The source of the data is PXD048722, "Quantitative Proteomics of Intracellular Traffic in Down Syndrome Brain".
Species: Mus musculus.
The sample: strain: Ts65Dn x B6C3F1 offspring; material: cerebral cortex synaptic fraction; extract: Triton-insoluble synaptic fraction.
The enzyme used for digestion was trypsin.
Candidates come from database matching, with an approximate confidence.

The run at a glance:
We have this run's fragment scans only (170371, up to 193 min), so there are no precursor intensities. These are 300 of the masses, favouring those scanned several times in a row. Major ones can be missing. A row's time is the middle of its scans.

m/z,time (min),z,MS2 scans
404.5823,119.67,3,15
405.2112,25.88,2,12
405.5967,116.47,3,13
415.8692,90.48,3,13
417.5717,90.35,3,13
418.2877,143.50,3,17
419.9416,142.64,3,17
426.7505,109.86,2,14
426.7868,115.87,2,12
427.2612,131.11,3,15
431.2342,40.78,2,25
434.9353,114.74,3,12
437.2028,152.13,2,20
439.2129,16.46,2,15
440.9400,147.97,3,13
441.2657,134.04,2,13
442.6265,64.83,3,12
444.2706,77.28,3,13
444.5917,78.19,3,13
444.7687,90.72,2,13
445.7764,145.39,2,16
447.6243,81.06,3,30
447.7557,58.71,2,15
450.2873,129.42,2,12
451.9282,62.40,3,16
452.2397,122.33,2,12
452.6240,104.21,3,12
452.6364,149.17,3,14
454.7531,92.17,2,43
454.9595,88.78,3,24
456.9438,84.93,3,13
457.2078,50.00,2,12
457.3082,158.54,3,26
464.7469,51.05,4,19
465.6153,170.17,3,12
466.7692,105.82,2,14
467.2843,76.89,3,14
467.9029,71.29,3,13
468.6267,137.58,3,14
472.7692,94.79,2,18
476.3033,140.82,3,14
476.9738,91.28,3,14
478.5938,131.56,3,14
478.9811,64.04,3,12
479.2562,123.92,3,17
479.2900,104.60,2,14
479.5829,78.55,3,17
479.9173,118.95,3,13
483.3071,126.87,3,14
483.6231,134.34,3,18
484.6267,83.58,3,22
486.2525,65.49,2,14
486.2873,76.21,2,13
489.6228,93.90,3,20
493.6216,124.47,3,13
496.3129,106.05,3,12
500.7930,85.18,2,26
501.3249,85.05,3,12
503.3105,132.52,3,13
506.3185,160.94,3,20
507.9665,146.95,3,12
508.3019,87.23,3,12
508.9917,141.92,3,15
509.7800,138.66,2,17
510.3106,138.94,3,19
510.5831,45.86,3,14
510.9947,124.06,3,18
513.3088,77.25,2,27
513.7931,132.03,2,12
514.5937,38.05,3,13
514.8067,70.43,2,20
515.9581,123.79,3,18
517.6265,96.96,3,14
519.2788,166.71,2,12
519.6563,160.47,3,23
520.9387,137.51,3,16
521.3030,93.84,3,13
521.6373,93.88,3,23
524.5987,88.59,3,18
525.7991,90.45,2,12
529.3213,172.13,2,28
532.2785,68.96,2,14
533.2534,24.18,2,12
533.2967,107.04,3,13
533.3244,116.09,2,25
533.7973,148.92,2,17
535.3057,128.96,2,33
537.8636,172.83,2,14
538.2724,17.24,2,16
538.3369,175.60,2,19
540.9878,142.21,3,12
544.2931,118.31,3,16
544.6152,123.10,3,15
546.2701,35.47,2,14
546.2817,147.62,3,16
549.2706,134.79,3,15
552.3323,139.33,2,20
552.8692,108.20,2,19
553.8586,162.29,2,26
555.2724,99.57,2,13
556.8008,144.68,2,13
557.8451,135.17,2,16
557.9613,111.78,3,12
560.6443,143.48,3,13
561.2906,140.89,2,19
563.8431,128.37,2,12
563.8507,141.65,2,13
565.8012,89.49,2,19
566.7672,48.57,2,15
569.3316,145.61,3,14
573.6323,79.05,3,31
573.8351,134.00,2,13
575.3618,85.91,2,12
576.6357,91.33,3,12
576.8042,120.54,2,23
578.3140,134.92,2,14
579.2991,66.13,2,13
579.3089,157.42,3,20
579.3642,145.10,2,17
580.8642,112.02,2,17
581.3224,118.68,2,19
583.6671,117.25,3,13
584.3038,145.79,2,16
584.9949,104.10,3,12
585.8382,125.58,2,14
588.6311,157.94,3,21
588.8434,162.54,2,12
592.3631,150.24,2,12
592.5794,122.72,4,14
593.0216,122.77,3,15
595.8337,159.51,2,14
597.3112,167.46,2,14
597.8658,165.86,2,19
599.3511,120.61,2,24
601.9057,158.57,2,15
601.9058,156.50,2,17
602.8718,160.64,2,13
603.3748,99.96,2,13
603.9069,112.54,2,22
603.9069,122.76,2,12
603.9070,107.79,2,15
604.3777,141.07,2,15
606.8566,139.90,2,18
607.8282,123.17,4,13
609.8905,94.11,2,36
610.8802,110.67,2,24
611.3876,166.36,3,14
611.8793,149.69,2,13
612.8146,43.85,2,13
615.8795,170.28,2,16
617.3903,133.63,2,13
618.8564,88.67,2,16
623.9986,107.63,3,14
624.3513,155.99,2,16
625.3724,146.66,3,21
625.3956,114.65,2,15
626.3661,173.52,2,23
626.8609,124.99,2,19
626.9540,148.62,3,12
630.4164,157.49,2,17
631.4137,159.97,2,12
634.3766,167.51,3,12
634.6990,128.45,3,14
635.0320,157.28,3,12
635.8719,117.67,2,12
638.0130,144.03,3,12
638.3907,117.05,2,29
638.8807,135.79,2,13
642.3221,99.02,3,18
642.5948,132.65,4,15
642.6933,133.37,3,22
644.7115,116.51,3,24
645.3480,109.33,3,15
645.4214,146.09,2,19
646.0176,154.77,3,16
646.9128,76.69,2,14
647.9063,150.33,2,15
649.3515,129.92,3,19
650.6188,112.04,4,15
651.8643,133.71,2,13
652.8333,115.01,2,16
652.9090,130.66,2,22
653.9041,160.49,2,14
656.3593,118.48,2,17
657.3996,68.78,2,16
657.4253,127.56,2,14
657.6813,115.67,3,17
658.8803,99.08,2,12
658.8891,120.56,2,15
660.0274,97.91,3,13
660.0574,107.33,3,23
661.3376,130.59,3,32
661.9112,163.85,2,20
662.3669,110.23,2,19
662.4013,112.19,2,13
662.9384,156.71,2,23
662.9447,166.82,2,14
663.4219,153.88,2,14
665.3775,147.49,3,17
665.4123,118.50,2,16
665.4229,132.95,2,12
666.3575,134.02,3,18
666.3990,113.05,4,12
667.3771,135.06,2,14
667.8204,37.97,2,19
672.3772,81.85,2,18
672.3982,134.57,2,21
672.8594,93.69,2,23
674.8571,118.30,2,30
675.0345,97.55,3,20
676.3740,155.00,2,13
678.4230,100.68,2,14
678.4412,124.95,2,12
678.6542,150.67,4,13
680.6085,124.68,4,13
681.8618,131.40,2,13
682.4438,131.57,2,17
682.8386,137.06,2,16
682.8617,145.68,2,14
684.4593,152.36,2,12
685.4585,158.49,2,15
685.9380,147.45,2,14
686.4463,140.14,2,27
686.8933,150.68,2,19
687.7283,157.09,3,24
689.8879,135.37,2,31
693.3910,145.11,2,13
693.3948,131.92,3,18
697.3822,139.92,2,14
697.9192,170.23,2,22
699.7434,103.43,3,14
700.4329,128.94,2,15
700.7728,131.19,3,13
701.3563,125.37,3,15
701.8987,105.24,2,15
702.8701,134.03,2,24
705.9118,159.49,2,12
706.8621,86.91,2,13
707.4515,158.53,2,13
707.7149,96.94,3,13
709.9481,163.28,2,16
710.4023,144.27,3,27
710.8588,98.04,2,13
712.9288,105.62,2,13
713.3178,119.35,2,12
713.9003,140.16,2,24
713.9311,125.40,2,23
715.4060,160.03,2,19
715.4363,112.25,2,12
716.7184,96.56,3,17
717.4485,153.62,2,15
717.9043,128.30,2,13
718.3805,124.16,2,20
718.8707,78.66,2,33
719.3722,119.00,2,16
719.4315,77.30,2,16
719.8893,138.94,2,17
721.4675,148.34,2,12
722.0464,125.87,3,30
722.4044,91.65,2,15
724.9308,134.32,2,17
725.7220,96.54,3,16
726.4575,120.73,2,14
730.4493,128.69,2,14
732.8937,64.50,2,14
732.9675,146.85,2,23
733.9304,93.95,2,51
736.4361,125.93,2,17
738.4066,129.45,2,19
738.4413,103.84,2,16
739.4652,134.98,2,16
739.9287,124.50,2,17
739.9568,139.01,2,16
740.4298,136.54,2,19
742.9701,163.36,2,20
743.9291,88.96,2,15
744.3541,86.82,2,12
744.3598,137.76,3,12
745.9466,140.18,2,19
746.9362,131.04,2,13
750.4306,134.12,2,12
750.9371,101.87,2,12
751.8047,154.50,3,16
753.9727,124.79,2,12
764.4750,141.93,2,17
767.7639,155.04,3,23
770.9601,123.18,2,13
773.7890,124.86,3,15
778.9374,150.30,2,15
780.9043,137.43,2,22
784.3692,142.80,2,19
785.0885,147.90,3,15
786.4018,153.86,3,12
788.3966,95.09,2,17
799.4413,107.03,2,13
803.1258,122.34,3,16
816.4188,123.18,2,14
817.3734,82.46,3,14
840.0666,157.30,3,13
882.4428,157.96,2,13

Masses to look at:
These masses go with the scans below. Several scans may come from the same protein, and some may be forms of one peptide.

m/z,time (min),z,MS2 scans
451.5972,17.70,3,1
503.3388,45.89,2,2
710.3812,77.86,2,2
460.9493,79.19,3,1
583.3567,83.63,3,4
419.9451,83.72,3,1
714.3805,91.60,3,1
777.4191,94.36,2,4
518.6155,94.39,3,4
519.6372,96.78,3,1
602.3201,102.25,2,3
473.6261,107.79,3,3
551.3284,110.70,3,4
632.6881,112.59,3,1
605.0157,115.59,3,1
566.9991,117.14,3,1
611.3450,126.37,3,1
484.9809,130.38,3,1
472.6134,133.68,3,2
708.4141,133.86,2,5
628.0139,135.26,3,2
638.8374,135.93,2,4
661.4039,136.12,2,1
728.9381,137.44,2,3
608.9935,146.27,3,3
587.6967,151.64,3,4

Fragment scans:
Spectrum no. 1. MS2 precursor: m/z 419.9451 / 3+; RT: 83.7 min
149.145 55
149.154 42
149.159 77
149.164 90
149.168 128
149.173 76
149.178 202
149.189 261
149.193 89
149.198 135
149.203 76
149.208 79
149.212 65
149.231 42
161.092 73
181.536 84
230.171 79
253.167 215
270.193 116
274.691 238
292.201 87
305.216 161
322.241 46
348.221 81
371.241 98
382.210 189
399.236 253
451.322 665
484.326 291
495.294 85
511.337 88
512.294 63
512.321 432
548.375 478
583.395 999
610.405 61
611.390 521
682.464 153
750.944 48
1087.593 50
Rank 1: LRELVVPK[TMTpro]
Confidence: 99%
Peak assignments: 451.322 -> y1, 548.375 -> y2, 274.691 -> y2(2+), 270.193 -> b2, 399.236 -> b3, 512.321 -> b4, 611.390 -> b5, 253.167 -> b2-NH3, 382.210 -> b3-NH3, 495.294 -> b4-NH3, 371.241 -> a3, 484.326 -> a4, 583.395 -> a5, 305.216 -> cleaved tag

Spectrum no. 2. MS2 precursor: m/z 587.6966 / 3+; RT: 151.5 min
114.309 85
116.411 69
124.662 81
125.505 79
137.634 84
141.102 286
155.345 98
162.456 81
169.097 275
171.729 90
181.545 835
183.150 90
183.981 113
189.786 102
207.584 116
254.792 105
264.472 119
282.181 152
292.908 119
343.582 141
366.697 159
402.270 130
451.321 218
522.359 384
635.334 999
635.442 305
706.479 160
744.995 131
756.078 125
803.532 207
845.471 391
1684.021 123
Rank 1: [TMTpro]-SQDPIIPALAK[TMTpro]
Confidence: 99%
Peak assignments: 451.321 -> y1, 522.359 -> y2, 635.442 -> y3, 706.479 -> y4, 803.532 -> y5, 402.270 -> y5(2+), 635.334 -> b3, 845.471 -> b5, 141.102 -> internal PA-CO, 169.097 -> internal PA, 282.181 -> internal IPA

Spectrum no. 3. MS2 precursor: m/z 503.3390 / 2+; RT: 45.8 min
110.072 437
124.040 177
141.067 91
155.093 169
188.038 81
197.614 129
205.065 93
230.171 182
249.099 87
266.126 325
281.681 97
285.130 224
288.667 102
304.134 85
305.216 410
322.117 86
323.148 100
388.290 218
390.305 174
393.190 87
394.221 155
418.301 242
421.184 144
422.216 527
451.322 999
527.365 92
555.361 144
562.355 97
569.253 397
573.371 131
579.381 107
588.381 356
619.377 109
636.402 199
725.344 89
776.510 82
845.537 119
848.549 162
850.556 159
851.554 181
Rank 1: unidentified

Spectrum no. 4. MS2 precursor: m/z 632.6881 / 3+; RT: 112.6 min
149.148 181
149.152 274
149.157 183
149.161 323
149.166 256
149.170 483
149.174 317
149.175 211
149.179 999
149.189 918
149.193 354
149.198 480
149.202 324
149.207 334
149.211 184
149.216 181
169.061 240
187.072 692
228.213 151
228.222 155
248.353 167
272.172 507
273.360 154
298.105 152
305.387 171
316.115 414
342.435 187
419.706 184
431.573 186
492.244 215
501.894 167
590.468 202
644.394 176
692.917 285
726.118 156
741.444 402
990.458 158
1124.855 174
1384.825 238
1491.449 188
Rank 1: [Acetyl]-SGEVPPNINIK[TMTpro]EPR
Confidence: 90%
Peak assignments: 272.172 -> y2, 644.394 -> y8(2+), 1384.825 -> y9, 692.917 -> y9(2+), 741.444 -> y10(2+), 187.072 -> b2, 316.115 -> b3, 169.061 -> b2-H2O, 298.105 -> b3-H2O

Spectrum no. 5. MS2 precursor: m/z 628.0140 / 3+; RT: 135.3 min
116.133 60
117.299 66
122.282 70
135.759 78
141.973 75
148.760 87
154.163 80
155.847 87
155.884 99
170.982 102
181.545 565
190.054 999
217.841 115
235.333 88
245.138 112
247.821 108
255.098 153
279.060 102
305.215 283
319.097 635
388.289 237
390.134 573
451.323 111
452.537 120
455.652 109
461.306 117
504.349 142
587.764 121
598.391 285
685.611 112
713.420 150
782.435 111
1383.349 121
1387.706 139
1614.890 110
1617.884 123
Rank 1: [Acetyl]-M[Oxidation]EAIAK[TMTpro]YDFK[TMTpro]
Confidence: 99%
Peak assignments: 451.323 -> y1, 598.391 -> y2, 713.420 -> y3, 190.054 -> b1, 319.097 -> b2, 390.134 -> b3, 255.098 -> b2-CH4SO, 504.349 -> internal AK[TMTpro], 782.435 -> internal AK[TMTpro]YD, 305.215 -> cleaved tag

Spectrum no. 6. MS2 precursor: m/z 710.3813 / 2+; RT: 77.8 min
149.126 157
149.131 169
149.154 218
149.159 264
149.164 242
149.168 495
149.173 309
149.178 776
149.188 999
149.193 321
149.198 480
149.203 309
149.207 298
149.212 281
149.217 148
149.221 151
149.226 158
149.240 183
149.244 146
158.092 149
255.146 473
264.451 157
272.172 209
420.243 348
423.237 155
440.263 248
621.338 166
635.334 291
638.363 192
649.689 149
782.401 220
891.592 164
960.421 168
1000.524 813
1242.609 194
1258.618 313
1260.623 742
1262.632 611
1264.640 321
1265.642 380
Rank 1: [TMTpro]-DQSFPTPAPR
Confidence: 99%
Peak assignments: 272.172 -> y2, 440.263 -> y4, 638.363 -> y6, 1000.524 -> y9, 420.243 -> b1, 635.334 -> b3, 782.401 -> b4, 158.092 -> y1-NH3, 255.146 -> y2-NH3, 423.237 -> y4-NH3, 621.338 -> y6-NH3

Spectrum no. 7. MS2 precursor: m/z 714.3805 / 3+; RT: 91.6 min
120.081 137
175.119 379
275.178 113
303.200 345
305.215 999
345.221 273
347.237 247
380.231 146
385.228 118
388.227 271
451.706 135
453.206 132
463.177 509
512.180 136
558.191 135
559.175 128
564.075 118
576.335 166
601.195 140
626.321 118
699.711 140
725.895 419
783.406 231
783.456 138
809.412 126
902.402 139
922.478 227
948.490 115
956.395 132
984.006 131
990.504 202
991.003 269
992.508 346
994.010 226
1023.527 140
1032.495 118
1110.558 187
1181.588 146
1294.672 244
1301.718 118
Rank 1: [TMTpro]-AAEDRLASTGSGQSFLAR
Confidence: 99%
Peak assignments: 175.119 -> y1, 922.478 -> y9, 1023.527 -> y10, 1110.558 -> y11, 1181.588 -> y12, 1294.672 -> y13, 725.895 -> y14(2+), 783.406 -> y15(2+), 576.335 -> b3, 948.490 -> b16(2+), 984.006 -> b17(2+), 809.412 -> b14-H2O(2+), 120.081 -> immonium F, 305.215 -> cleaved tag

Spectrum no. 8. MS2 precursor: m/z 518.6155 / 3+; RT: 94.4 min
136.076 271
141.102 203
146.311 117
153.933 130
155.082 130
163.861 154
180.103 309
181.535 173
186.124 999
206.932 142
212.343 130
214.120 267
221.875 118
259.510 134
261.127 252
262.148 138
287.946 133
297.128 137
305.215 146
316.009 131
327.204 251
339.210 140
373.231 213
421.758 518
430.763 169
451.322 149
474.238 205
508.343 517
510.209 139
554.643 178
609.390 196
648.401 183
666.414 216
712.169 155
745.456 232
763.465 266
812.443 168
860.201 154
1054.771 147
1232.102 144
Rank 1: NVLM[Oxidation]YGPPGTGK[TMTpro]
Confidence: 99%
Peak assignments: 451.322 -> y1, 508.343 -> y2, 609.390 -> y3, 666.414 -> y4, 763.465 -> y5, 430.763 -> y6(2+), 214.120 -> b2, 327.204 -> b3, 474.238 -> b4, 648.401 -> y4-H2O, 745.456 -> y5-H2O, 373.231 -> y5-H2O(2+), 421.758 -> y6-H2O(2+), 186.124 -> a2, 155.082 -> internal GP, 261.127 -> internal LM[Oxidation], 136.076 -> immonium Y, 305.215 -> cleaved tag

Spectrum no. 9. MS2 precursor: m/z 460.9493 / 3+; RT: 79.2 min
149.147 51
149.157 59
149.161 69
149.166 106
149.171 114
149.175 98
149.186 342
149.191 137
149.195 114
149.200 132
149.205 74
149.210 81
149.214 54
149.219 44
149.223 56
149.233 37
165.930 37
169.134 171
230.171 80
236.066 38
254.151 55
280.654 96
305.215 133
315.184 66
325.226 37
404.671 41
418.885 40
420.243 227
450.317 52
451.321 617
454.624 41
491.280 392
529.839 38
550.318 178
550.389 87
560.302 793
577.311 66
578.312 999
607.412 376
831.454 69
Rank 1: [TMTpro]-DASPVGVK[TMTpro]
Confidence: 99%
Peak assignments: 451.321 -> y1, 550.389 -> y2, 607.412 -> y3, 420.243 -> b1, 491.280 -> b2, 578.312 -> b3, 831.454 -> b6, 560.302 -> b3-H2O, 550.318 -> a3, 254.151 -> internal PVG, 305.215 -> cleaved tag

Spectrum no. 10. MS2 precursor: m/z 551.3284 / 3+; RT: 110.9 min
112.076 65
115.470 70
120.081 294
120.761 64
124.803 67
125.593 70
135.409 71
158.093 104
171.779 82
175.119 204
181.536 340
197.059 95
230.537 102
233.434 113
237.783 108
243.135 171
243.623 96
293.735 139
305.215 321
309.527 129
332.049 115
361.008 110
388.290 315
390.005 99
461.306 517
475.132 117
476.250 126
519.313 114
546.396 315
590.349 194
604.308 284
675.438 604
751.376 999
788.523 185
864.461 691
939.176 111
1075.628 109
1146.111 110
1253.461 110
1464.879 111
Rank 1: LK[TMTpro]ELIFQETAR
Confidence: 99%
Peak assignments: 175.119 -> y1, 476.250 -> y4, 604.308 -> y5, 751.376 -> y6, 864.461 -> y7, 546.396 -> b2, 675.438 -> b3, 788.523 -> b4, 158.093 -> y1-NH3, 243.135 -> internal EL, 120.081 -> immonium F, 305.215 -> cleaved tag

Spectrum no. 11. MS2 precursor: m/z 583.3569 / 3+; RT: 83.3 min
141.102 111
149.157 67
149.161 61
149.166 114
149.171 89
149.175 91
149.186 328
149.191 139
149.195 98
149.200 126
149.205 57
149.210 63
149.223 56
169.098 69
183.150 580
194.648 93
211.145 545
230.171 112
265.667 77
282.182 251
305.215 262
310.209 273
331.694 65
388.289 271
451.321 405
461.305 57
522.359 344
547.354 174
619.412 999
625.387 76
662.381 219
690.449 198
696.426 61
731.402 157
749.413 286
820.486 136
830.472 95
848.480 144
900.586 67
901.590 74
Rank 1: NK[TMTpro]DSVPLAPAK[TMTpro]
Confidence: 99%
Peak assignments: 451.321 -> y1, 522.359 -> y2, 619.412 -> y3, 310.209 -> y3(2+), 690.449 -> y4, 900.586 -> y6, 547.354 -> b2, 662.381 -> b3, 331.694 -> b3(2+), 749.413 -> b4, 848.480 -> b5, 265.667 -> b2-NH3(2+), 731.402 -> b4-H2O, 830.472 -> b5-H2O, 820.486 -> a5, 141.102 -> internal AP-CO, 169.098 -> internal AP, 183.150 -> internal PL-CO, 211.145 -> internal PL, 282.182 -> internal PLA, 305.215 -> cleaved tag, 901.590 -> y6+i

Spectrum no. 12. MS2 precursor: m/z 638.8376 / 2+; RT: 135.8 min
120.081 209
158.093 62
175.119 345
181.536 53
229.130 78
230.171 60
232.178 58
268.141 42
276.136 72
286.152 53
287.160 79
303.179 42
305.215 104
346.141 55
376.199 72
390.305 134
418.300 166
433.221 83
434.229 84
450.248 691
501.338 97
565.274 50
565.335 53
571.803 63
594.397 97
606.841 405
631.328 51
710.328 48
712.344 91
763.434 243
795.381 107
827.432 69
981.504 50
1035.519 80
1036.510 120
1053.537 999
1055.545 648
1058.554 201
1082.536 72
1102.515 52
Rank 1: [TMTpro]-LM[Oxidation]FDFQR
Confidence: 99%
Peak assignments: 175.119 -> y1, 303.179 -> y2, 450.248 -> y3, 565.274 -> y4, 712.344 -> y5, 418.300 -> b1, 565.335 -> b2, 827.432 -> b4, 158.093 -> y1-NH3, 286.152 -> y2-NH3, 433.221 -> y3-NH3, 795.381 -> y6-CH4SO, 501.338 -> b2-CH4SO, 763.434 -> b4-CH4SO, 390.305 -> a1, 606.841 -> parent-CH4SO(2+), 120.081 -> immonium F, 305.215 -> cleaved tag

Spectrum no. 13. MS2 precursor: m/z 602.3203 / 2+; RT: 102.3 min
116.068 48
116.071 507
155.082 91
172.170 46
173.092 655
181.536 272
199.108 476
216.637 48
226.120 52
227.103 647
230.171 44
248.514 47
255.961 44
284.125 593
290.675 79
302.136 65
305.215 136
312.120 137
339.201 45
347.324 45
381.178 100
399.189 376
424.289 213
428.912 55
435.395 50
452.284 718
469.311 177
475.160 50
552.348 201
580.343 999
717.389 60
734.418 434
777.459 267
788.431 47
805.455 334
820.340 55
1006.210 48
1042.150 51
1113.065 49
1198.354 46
Rank 1: [TMTpro]-FQPGAPEGP
Confidence: 99%
Peak assignments: 116.071 -> y1, 173.092 -> y2, 302.136 -> y3, 399.189 -> y4, 452.284 -> b1, 580.343 -> b2, 734.418 -> b4, 805.455 -> b5, 155.082 -> y2-H2O, 284.125 -> y3-H2O, 381.178 -> y4-H2O, 717.389 -> b4-NH3, 788.431 -> b5-NH3, 424.289 -> a1, 552.348 -> a2, 777.459 -> a5, 199.108 -> internal PE-CO, 226.120 -> internal QP, 227.103 -> internal PE, 305.215 -> cleaved tag

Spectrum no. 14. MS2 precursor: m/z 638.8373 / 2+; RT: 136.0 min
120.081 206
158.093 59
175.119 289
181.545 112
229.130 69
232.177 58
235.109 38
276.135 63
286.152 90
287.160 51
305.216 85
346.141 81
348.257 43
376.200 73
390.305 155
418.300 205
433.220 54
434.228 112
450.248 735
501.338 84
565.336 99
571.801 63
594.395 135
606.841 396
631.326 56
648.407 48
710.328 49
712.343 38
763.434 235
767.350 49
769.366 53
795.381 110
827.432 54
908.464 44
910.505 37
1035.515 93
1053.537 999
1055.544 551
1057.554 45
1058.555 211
Same precursor as scan 12 and at about the same time. The peaks in common include that scan's b1, b2, b4, y1, y3 and y5.
Rank 1: [TMTpro]-LM[Oxidation]FDFQR
Confidence: 95%
Peak assignments: 175.119 -> y1, 450.248 -> y3, 712.343 -> y5, 418.300 -> b1, 565.336 -> b2, 827.432 -> b4, 158.093 -> y1-NH3, 286.152 -> y2-NH3, 433.220 -> y3-NH3, 795.381 -> y6-CH4SO, 501.338 -> b2-CH4SO, 648.407 -> b3-CH4SO, 763.434 -> b4-CH4SO, 910.505 -> b5-CH4SO, 390.305 -> a1, 606.841 -> parent-CH4SO(2+), 120.081 -> immonium F, 305.216 -> cleaved tag

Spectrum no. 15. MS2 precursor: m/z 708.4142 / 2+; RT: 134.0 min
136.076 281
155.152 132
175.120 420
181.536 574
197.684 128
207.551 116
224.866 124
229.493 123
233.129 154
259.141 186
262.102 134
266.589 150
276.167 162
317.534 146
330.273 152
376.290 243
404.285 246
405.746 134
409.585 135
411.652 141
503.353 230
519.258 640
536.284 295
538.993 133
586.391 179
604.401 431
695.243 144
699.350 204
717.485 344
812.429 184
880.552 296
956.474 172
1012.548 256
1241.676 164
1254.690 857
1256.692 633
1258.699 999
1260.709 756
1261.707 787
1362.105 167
Rank 1: [TMTpro]-VVTLYPYTR
Confidence: 99%
Peak assignments: 175.120 -> y1, 276.167 -> y2, 536.284 -> y4, 699.350 -> y5, 812.429 -> y6, 1012.548 -> y8, 404.285 -> b1, 503.353 -> b2, 604.401 -> b3, 717.485 -> b4, 880.552 -> b5, 259.141 -> y2-NH3, 519.258 -> y4-NH3, 586.391 -> b3-H2O, 376.290 -> a1, 136.076 -> immonium Y

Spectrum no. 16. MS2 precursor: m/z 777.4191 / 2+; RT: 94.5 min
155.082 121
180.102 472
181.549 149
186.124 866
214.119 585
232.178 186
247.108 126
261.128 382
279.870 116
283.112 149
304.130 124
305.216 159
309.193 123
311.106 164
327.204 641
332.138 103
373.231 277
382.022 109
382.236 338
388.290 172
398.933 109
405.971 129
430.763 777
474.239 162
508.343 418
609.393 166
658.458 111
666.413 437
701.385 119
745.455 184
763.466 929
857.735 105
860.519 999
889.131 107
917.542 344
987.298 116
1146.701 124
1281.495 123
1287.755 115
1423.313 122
The same neutral mass as scan 8, in a different charge state and at about the same time. The peaks in common include scan 8's b2, b3, b4, y2, y3, y4, y5 and y6(2+).
Rank 1: NVLM[Oxidation]YGPPGTGK[TMTpro]
Confidence: 99%
Peak assignments: 508.343 -> y2, 609.393 -> y3, 666.413 -> y4, 763.466 -> y5, 860.519 -> y6, 430.763 -> y6(2+), 917.542 -> y7, 214.119 -> b2, 327.204 -> b3, 474.239 -> b4, 745.455 -> y5-H2O, 309.193 -> b3-H2O, 186.124 -> a2, 155.082 -> internal GP, 261.128 -> internal LM[Oxidation], 283.112 -> internal M[Oxidation]Y-CO, 311.106 -> internal M[Oxidation]Y, 305.216 -> cleaved tag

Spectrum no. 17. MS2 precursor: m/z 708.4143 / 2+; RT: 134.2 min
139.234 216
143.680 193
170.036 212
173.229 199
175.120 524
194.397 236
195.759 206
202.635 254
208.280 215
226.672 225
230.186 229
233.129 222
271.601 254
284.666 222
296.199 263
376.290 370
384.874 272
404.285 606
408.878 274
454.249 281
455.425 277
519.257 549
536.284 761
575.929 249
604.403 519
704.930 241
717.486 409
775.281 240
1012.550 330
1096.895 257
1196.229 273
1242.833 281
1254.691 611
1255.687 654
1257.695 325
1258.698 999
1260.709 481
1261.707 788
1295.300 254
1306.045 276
Same precursor as scan 15 and at about the same time. Recurring here: scan 15's b1, b3, b4, y1, y4 and y8.
Rank 1: [TMTpro]-VVTLYPYTR
Confidence: 99%
Peak assignments: 175.120 -> y1, 536.284 -> y4, 1012.550 -> y8, 404.285 -> b1, 604.403 -> b3, 717.486 -> b4, 519.257 -> y4-NH3, 376.290 -> a1

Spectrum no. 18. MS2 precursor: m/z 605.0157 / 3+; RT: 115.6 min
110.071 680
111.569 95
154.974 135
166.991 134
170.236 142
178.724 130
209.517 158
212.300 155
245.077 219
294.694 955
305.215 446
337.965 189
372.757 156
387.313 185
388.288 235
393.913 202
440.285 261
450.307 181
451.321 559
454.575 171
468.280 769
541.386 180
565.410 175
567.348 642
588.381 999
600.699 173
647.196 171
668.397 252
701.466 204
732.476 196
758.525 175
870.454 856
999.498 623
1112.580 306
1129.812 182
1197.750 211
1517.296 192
Rank 1: [TMTpro]-YVTSDELLHK[TMTpro]
Confidence: 99%
Peak assignments: 451.321 -> y1, 588.381 -> y2, 294.694 -> y2(2+), 701.466 -> y3, 468.280 -> b1, 567.348 -> b2, 668.397 -> b3, 870.454 -> b5, 999.498 -> b6, 1112.580 -> b7, 440.285 -> a1, 245.077 -> internal DE, 110.071 -> immonium H, 305.215 -> cleaved tag

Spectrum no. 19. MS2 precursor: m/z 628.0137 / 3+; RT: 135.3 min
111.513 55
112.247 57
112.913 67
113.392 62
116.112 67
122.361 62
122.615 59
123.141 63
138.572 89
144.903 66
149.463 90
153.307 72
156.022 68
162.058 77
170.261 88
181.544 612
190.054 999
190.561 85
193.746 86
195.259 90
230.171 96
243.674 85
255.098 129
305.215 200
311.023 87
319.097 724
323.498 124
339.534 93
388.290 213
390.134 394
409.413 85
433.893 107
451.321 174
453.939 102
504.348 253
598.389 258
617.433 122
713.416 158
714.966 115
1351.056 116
The same precursor as scan 5 and at about the same time. Shared peaks include scan 5's b1, b2, b3, y1, y2 and y3.
Rank 1: [Acetyl]-M[Oxidation]EAIAK[TMTpro]YDFK[TMTpro]
Confidence: 99%
Peak assignments: 451.321 -> y1, 598.389 -> y2, 713.416 -> y3, 190.054 -> b1, 319.097 -> b2, 390.134 -> b3, 255.098 -> b2-CH4SO, 162.058 -> a1, 504.348 -> internal AK[TMTpro], 617.433 -> internal IAK[TMTpro], 305.215 -> cleaved tag

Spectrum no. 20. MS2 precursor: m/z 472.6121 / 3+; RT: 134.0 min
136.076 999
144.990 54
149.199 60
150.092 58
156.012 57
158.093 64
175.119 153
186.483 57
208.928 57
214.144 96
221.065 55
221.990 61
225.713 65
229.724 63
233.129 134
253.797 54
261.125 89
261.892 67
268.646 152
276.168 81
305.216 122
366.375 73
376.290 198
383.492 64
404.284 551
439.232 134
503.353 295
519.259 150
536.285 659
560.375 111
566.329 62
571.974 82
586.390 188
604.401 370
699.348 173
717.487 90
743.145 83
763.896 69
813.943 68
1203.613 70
The same neutral mass as scan 17, in a different charge state and at about the same time. Shared peaks include scan 17's b1, b3, b4, y1 and y4.
Rank 1: [TMTpro]-VVTLYPYTR
Confidence: 99%
Peak assignments: 175.119 -> y1, 276.168 -> y2, 439.232 -> y3, 536.285 -> y4, 268.646 -> y4(2+), 699.348 -> y5, 404.284 -> b1, 503.353 -> b2, 604.401 -> b3, 717.487 -> b4, 158.093 -> y1-NH3, 519.259 -> y4-NH3, 586.390 -> b3-H2O, 376.290 -> a1, 233.129 -> internal YP-CO, 261.125 -> internal YP, 136.076 -> immonium Y, 305.216 -> cleaved tag

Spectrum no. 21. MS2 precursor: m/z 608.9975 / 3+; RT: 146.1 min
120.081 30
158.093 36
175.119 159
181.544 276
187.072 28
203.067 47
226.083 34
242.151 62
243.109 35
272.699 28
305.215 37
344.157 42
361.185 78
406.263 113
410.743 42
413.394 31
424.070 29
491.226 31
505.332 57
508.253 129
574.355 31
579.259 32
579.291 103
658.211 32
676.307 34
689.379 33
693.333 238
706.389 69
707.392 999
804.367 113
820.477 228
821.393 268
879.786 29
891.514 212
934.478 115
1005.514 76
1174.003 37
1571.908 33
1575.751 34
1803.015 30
Rank 1: [TMTpro]-TVSDLALQNAFGER
Confidence: 99%
Peak assignments: 175.119 -> y1, 361.185 -> y3, 508.253 -> y4, 579.291 -> y5, 693.333 -> y6, 821.393 -> y7, 934.478 -> y8, 1005.514 -> y9, 406.263 -> b1, 505.332 -> b2, 707.392 -> b4, 820.477 -> b5, 891.514 -> b6, 158.093 -> y1-NH3, 344.157 -> y3-NH3, 491.226 -> y4-NH3, 676.307 -> y6-NH3, 804.367 -> y7-NH3, 574.355 -> b3-H2O, 689.379 -> b4-H2O, 187.072 -> internal GE, 203.067 -> internal SD, 242.151 -> internal LQ, 243.109 -> internal QN, 120.081 -> immonium F, 305.215 -> cleaved tag

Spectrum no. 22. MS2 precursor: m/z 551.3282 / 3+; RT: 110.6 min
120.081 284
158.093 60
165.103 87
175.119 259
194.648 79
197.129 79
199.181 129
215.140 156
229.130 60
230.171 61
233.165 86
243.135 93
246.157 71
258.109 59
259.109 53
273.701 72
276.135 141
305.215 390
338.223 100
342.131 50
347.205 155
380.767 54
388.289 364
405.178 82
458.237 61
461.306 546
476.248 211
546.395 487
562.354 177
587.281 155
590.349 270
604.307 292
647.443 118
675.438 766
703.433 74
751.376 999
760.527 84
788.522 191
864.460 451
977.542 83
The same precursor as scan 10 and at about the same time. The peaks in common include that scan's b2, b3, b4, y1, y4, y5, y6 and y7.
Rank 1: LK[TMTpro]ELIFQETAR
Confidence: 99%
Peak assignments: 175.119 -> y1, 246.157 -> y2, 347.205 -> y3, 476.248 -> y4, 604.307 -> y5, 751.376 -> y6, 864.460 -> y7, 977.542 -> y8, 546.395 -> b2, 273.701 -> b2(2+), 675.438 -> b3, 338.223 -> b3(2+), 788.522 -> b4, 158.093 -> y1-NH3, 229.130 -> y2-NH3, 165.103 -> y3-H2O(2+), 458.237 -> y4-H2O, 587.281 -> y5-NH3, 647.443 -> a3, 760.527 -> a4, 215.140 -> internal EL-CO, 243.135 -> internal EL, 258.109 -> internal QE, 276.135 -> internal FQ, 405.178 -> internal FQE, 562.354 -> internal K[TMTpro]E, 120.081 -> immonium F, 305.215 -> cleaved tag

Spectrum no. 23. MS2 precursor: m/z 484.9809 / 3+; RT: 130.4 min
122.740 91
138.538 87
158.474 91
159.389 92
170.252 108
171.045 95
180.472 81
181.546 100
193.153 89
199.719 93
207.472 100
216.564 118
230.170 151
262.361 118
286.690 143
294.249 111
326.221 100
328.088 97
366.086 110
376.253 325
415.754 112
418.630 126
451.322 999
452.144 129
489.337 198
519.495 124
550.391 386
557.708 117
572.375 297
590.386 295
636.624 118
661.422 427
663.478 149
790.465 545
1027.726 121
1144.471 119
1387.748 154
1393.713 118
Rank 1: [TMTpro]-ALTAEIVK[TMTpro]
Confidence: 99%
Peak assignments: 451.322 -> y1, 550.391 -> y2, 663.478 -> y3, 376.253 -> b1, 489.337 -> b2, 590.386 -> b3, 661.422 -> b4, 790.465 -> b5, 572.375 -> b3-H2O

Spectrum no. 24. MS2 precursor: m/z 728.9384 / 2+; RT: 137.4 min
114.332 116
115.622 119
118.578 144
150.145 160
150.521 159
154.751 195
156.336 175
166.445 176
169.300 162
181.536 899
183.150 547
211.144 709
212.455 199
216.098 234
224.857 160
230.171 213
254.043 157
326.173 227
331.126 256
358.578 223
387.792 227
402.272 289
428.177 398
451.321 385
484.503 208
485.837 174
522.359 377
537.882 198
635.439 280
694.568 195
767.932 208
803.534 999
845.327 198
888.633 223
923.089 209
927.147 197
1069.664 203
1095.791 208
Compared with scan 2, this peptide measures about 304.21 Da lighter. Recurring here: that scan's y1, y2, y3, y5 and y5(2+). Moved by the same mass: that scan's b3 to 331.126.
Rank 1: SQDPIIPALAK[TMTpro]
Confidence: 99%
Peak assignments: 451.321 -> y1, 522.359 -> y2, 635.439 -> y3, 803.534 -> y5, 402.272 -> y5(2+), 216.098 -> b2, 331.126 -> b3, 428.177 -> b4, 326.173 -> internal DPI

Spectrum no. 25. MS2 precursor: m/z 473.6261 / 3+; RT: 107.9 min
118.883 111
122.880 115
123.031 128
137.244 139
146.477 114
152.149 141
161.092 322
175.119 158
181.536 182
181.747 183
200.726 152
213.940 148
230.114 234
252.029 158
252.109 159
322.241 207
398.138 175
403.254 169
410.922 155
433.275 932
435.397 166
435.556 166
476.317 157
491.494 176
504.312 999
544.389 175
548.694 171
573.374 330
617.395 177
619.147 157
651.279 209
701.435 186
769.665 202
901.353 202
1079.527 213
Rank 1: [TMTpro]-QAITQVVISR
Confidence: 99%
Peak assignments: 175.119 -> y1, 573.374 -> y5, 701.435 -> y6, 433.275 -> b1, 504.312 -> b2, 617.395 -> b3, 476.317 -> a2

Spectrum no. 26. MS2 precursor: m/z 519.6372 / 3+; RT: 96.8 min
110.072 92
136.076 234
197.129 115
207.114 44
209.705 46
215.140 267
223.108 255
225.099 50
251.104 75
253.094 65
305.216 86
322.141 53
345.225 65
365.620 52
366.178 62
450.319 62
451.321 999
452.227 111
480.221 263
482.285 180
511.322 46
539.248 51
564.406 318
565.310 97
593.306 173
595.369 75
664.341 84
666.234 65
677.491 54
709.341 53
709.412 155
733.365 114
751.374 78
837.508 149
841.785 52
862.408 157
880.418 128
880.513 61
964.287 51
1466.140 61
Rank 1: VQDHIASELLK[TMTpro]
Confidence: 99%
Peak assignments: 451.321 -> y1, 564.406 -> y2, 677.491 -> y3, 480.221 -> b4, 593.306 -> b5, 664.341 -> b6, 751.374 -> b7, 880.418 -> b8, 733.365 -> b7-H2O, 862.408 -> b8-H2O, 452.227 -> a4, 565.310 -> a5, 225.099 -> internal DH-CO, 253.094 -> internal DH, 366.178 -> internal DHI, 110.072 -> immonium H, 305.216 -> cleaved tag

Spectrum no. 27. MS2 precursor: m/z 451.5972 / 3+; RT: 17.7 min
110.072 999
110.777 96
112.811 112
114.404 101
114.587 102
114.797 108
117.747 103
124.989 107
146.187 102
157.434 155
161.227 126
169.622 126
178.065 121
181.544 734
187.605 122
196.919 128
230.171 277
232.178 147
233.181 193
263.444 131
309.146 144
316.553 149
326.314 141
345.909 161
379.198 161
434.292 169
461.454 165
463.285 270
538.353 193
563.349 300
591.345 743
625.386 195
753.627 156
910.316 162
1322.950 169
Rank 1: [TMTpro]-TGQHSSK[TMTpro]
Confidence: 40%
Peak assignments: 538.353 -> y2, 625.386 -> y3, 463.285 -> b2, 591.345 -> b3, 434.292 -> y1-NH3, 563.349 -> a3, 110.072 -> immonium H

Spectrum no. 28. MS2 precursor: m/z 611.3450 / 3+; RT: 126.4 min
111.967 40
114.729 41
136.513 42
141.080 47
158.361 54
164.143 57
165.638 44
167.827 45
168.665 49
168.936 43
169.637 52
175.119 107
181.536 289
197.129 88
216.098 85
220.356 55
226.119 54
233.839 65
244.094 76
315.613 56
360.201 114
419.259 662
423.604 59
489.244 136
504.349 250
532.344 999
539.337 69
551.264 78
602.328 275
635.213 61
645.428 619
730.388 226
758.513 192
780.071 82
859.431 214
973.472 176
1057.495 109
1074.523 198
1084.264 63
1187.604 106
Rank 1: [TMTpro]-NILLTNEQLENAR
Confidence: 99%
Peak assignments: 175.119 -> y1, 360.201 -> y3, 489.244 -> y4, 602.328 -> y5, 730.388 -> y6, 859.431 -> y7, 973.472 -> y8, 1074.523 -> y9, 1187.604 -> y10, 419.259 -> b1, 532.344 -> b2, 645.428 -> b3, 758.513 -> b4, 1057.495 -> y9-NH3, 504.349 -> a2, 216.098 -> internal TN, 244.094 -> internal NE

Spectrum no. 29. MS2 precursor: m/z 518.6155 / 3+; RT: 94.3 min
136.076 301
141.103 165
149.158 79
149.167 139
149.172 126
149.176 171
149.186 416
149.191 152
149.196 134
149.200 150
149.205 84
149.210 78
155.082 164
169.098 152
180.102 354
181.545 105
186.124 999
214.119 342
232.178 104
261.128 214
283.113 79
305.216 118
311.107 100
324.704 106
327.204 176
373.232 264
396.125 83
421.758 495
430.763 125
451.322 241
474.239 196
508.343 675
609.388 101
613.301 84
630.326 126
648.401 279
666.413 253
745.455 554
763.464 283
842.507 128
The same precursor as scan 8 and at about the same time. The peaks in common include that scan's b3, b4, y1, y2, y3, y4, y5 and y6(2+).
Rank 1: NVLM[Oxidation]YGPPGTGK[TMTpro]
Confidence: 99%
Peak assignments: 451.322 -> y1, 508.343 -> y2, 609.388 -> y3, 666.413 -> y4, 763.464 -> y5, 430.763 -> y6(2+), 214.119 -> b2, 327.204 -> b3, 474.239 -> b4, 648.401 -> y4-H2O, 324.704 -> y4-H2O(2+), 745.455 -> y5-H2O, 373.232 -> y5-H2O(2+), 842.507 -> y6-H2O, 421.758 -> y6-H2O(2+), 630.326 -> b6-CH4SO, 186.124 -> a2, 155.082 -> internal GP, 261.128 -> internal LM[Oxidation], 283.113 -> internal M[Oxidation]Y-CO, 311.107 -> internal M[Oxidation]Y, 136.076 -> immonium Y, 305.216 -> cleaved tag

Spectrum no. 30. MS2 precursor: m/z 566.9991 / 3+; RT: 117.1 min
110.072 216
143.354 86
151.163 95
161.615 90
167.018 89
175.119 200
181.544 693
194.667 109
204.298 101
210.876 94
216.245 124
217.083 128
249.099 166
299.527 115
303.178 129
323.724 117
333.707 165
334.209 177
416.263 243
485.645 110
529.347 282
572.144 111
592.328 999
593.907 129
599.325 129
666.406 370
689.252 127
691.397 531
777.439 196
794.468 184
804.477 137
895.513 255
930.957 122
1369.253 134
Rank 1: [TMTpro]-ASEVLTQHLLQR
Confidence: 99%
Peak assignments: 175.119 -> y1, 303.178 -> y2, 416.263 -> y3, 529.347 -> y4, 666.406 -> y5, 333.707 -> y5(2+), 794.468 -> y6, 895.513 -> y7, 592.328 -> b3, 691.397 -> b4, 804.477 -> b5, 777.439 -> y6-NH3, 217.083 -> internal SE, 110.072 -> immonium H

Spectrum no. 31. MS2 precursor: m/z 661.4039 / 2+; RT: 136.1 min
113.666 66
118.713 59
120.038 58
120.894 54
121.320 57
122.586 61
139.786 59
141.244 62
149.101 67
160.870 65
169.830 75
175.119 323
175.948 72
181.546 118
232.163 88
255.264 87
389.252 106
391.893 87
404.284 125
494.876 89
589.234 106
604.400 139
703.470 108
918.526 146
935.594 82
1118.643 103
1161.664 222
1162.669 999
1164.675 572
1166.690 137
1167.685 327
Rank 1: [TMTpro]-VSLVTETLR
Confidence: 75%
Peak assignments: 175.119 -> y1, 389.252 -> y3, 918.526 -> y8, 404.284 -> b1, 604.400 -> b3, 703.470 -> b4

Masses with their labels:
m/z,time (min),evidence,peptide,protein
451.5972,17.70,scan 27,[TMTpro]-TGQHSSK[TMTpro] (only a guess),"Atad3a, if the peptide is right"
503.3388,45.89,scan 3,unlabelled,-
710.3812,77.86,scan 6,[TMTpro]-DQSFPTPAPR,Map6
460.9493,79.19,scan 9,[TMTpro]-DASPVGVK[TMTpro],Cacng2
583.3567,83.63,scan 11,NK[TMTpro]DSVPLAPAK[TMTpro],Map6
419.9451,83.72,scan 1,LRELVVPK[TMTpro],Lonp1
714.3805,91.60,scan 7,[TMTpro]-AAEDRLASTGSGQSFLAR,Hook3
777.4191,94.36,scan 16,NVLM[Oxidation]YGPPGTGK[TMTpro],Atad3a
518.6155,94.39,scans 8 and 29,NVLM[Oxidation]YGPPGTGK[TMTpro],Atad3a
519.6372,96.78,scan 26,VQDHIASELLK[TMTpro],Map6
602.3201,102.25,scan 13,[TMTpro]-FQPGAPEGP,Mapk3
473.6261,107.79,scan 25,[TMTpro]-QAITQVVISR,Sfxn1
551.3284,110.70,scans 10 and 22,LK[TMTpro]ELIFQETAR,Mapk3
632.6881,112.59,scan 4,[Acetyl]-SGEVPPNINIK[TMTpro]EPR,Sfxn1
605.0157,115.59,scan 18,[TMTpro]-YVTSDELLHK[TMTpro],Prickle2
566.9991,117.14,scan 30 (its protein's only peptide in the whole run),[TMTpro]-ASEVLTQHLLQR,Uncharacterized protein C15orf61 homolog (Q0VG49) (rests on one peptide)
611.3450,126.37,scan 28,[TMTpro]-NILLTNEQLENAR,Sfxn1
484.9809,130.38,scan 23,[TMTpro]-ALTAEIVK[TMTpro],Lonp1
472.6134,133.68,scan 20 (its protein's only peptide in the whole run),[TMTpro]-VVTLYPYTR,Abi3 (rests on one peptide)
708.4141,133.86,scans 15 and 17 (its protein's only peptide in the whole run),[TMTpro]-VVTLYPYTR,Abi3 (rests on one peptide)
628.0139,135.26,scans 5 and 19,[Acetyl]-M[Oxidation]EAIAK[TMTpro]YDFK[TMTpro],Grb2
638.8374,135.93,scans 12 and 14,[TMTpro]-LM[Oxidation]FDFQR,Prickle2
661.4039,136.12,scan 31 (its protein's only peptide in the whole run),[TMTpro]-VSLVTETLR (uncertain),"Scaper, if the peptide is right (rests on one peptide)"
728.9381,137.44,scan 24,SQDPIIPALAK[TMTpro],Map6
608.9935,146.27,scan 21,[TMTpro]-TVSDLALQNAFGER,Prickle2
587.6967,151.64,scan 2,[TMTpro]-SQDPIIPALAK[TMTpro],Map6

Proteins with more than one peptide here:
- Scans 1 and 23: 2 peptides of Lon protease homolog, mitochondrial (Lonp1, Q8CGK3). These scans cover residues 280-287 and 414-421 of its 949 residues.
- Scans 2, 6, 11, 24 and 26: 4 peptides of Microtubule-associated protein 6 (Map6, Q7TSJ2). These scans cover residues 663-684, 707-716 and 808-818 of its 906 residues.
- Scans 4, 25 and 28: 3 peptides of Sideroflexin-1 (Sfxn1, Q99JR1). These scans cover residues 2-15, 36-48 and 224-233 of its 322 residues.
- Scans 10, 13 and 22: 2 peptides of Mitogen-activated protein kinase 3 (Mapk3, Q63844). These scans cover residues 361-380 of its 380 residues.
- Scans 12, 14, 18 and 21: 3 peptides of Prickle-like protein 2 (Prickle2, Q80Y24). These scans cover residues 16-22, 752-765 and 804-813 of its 845 residues.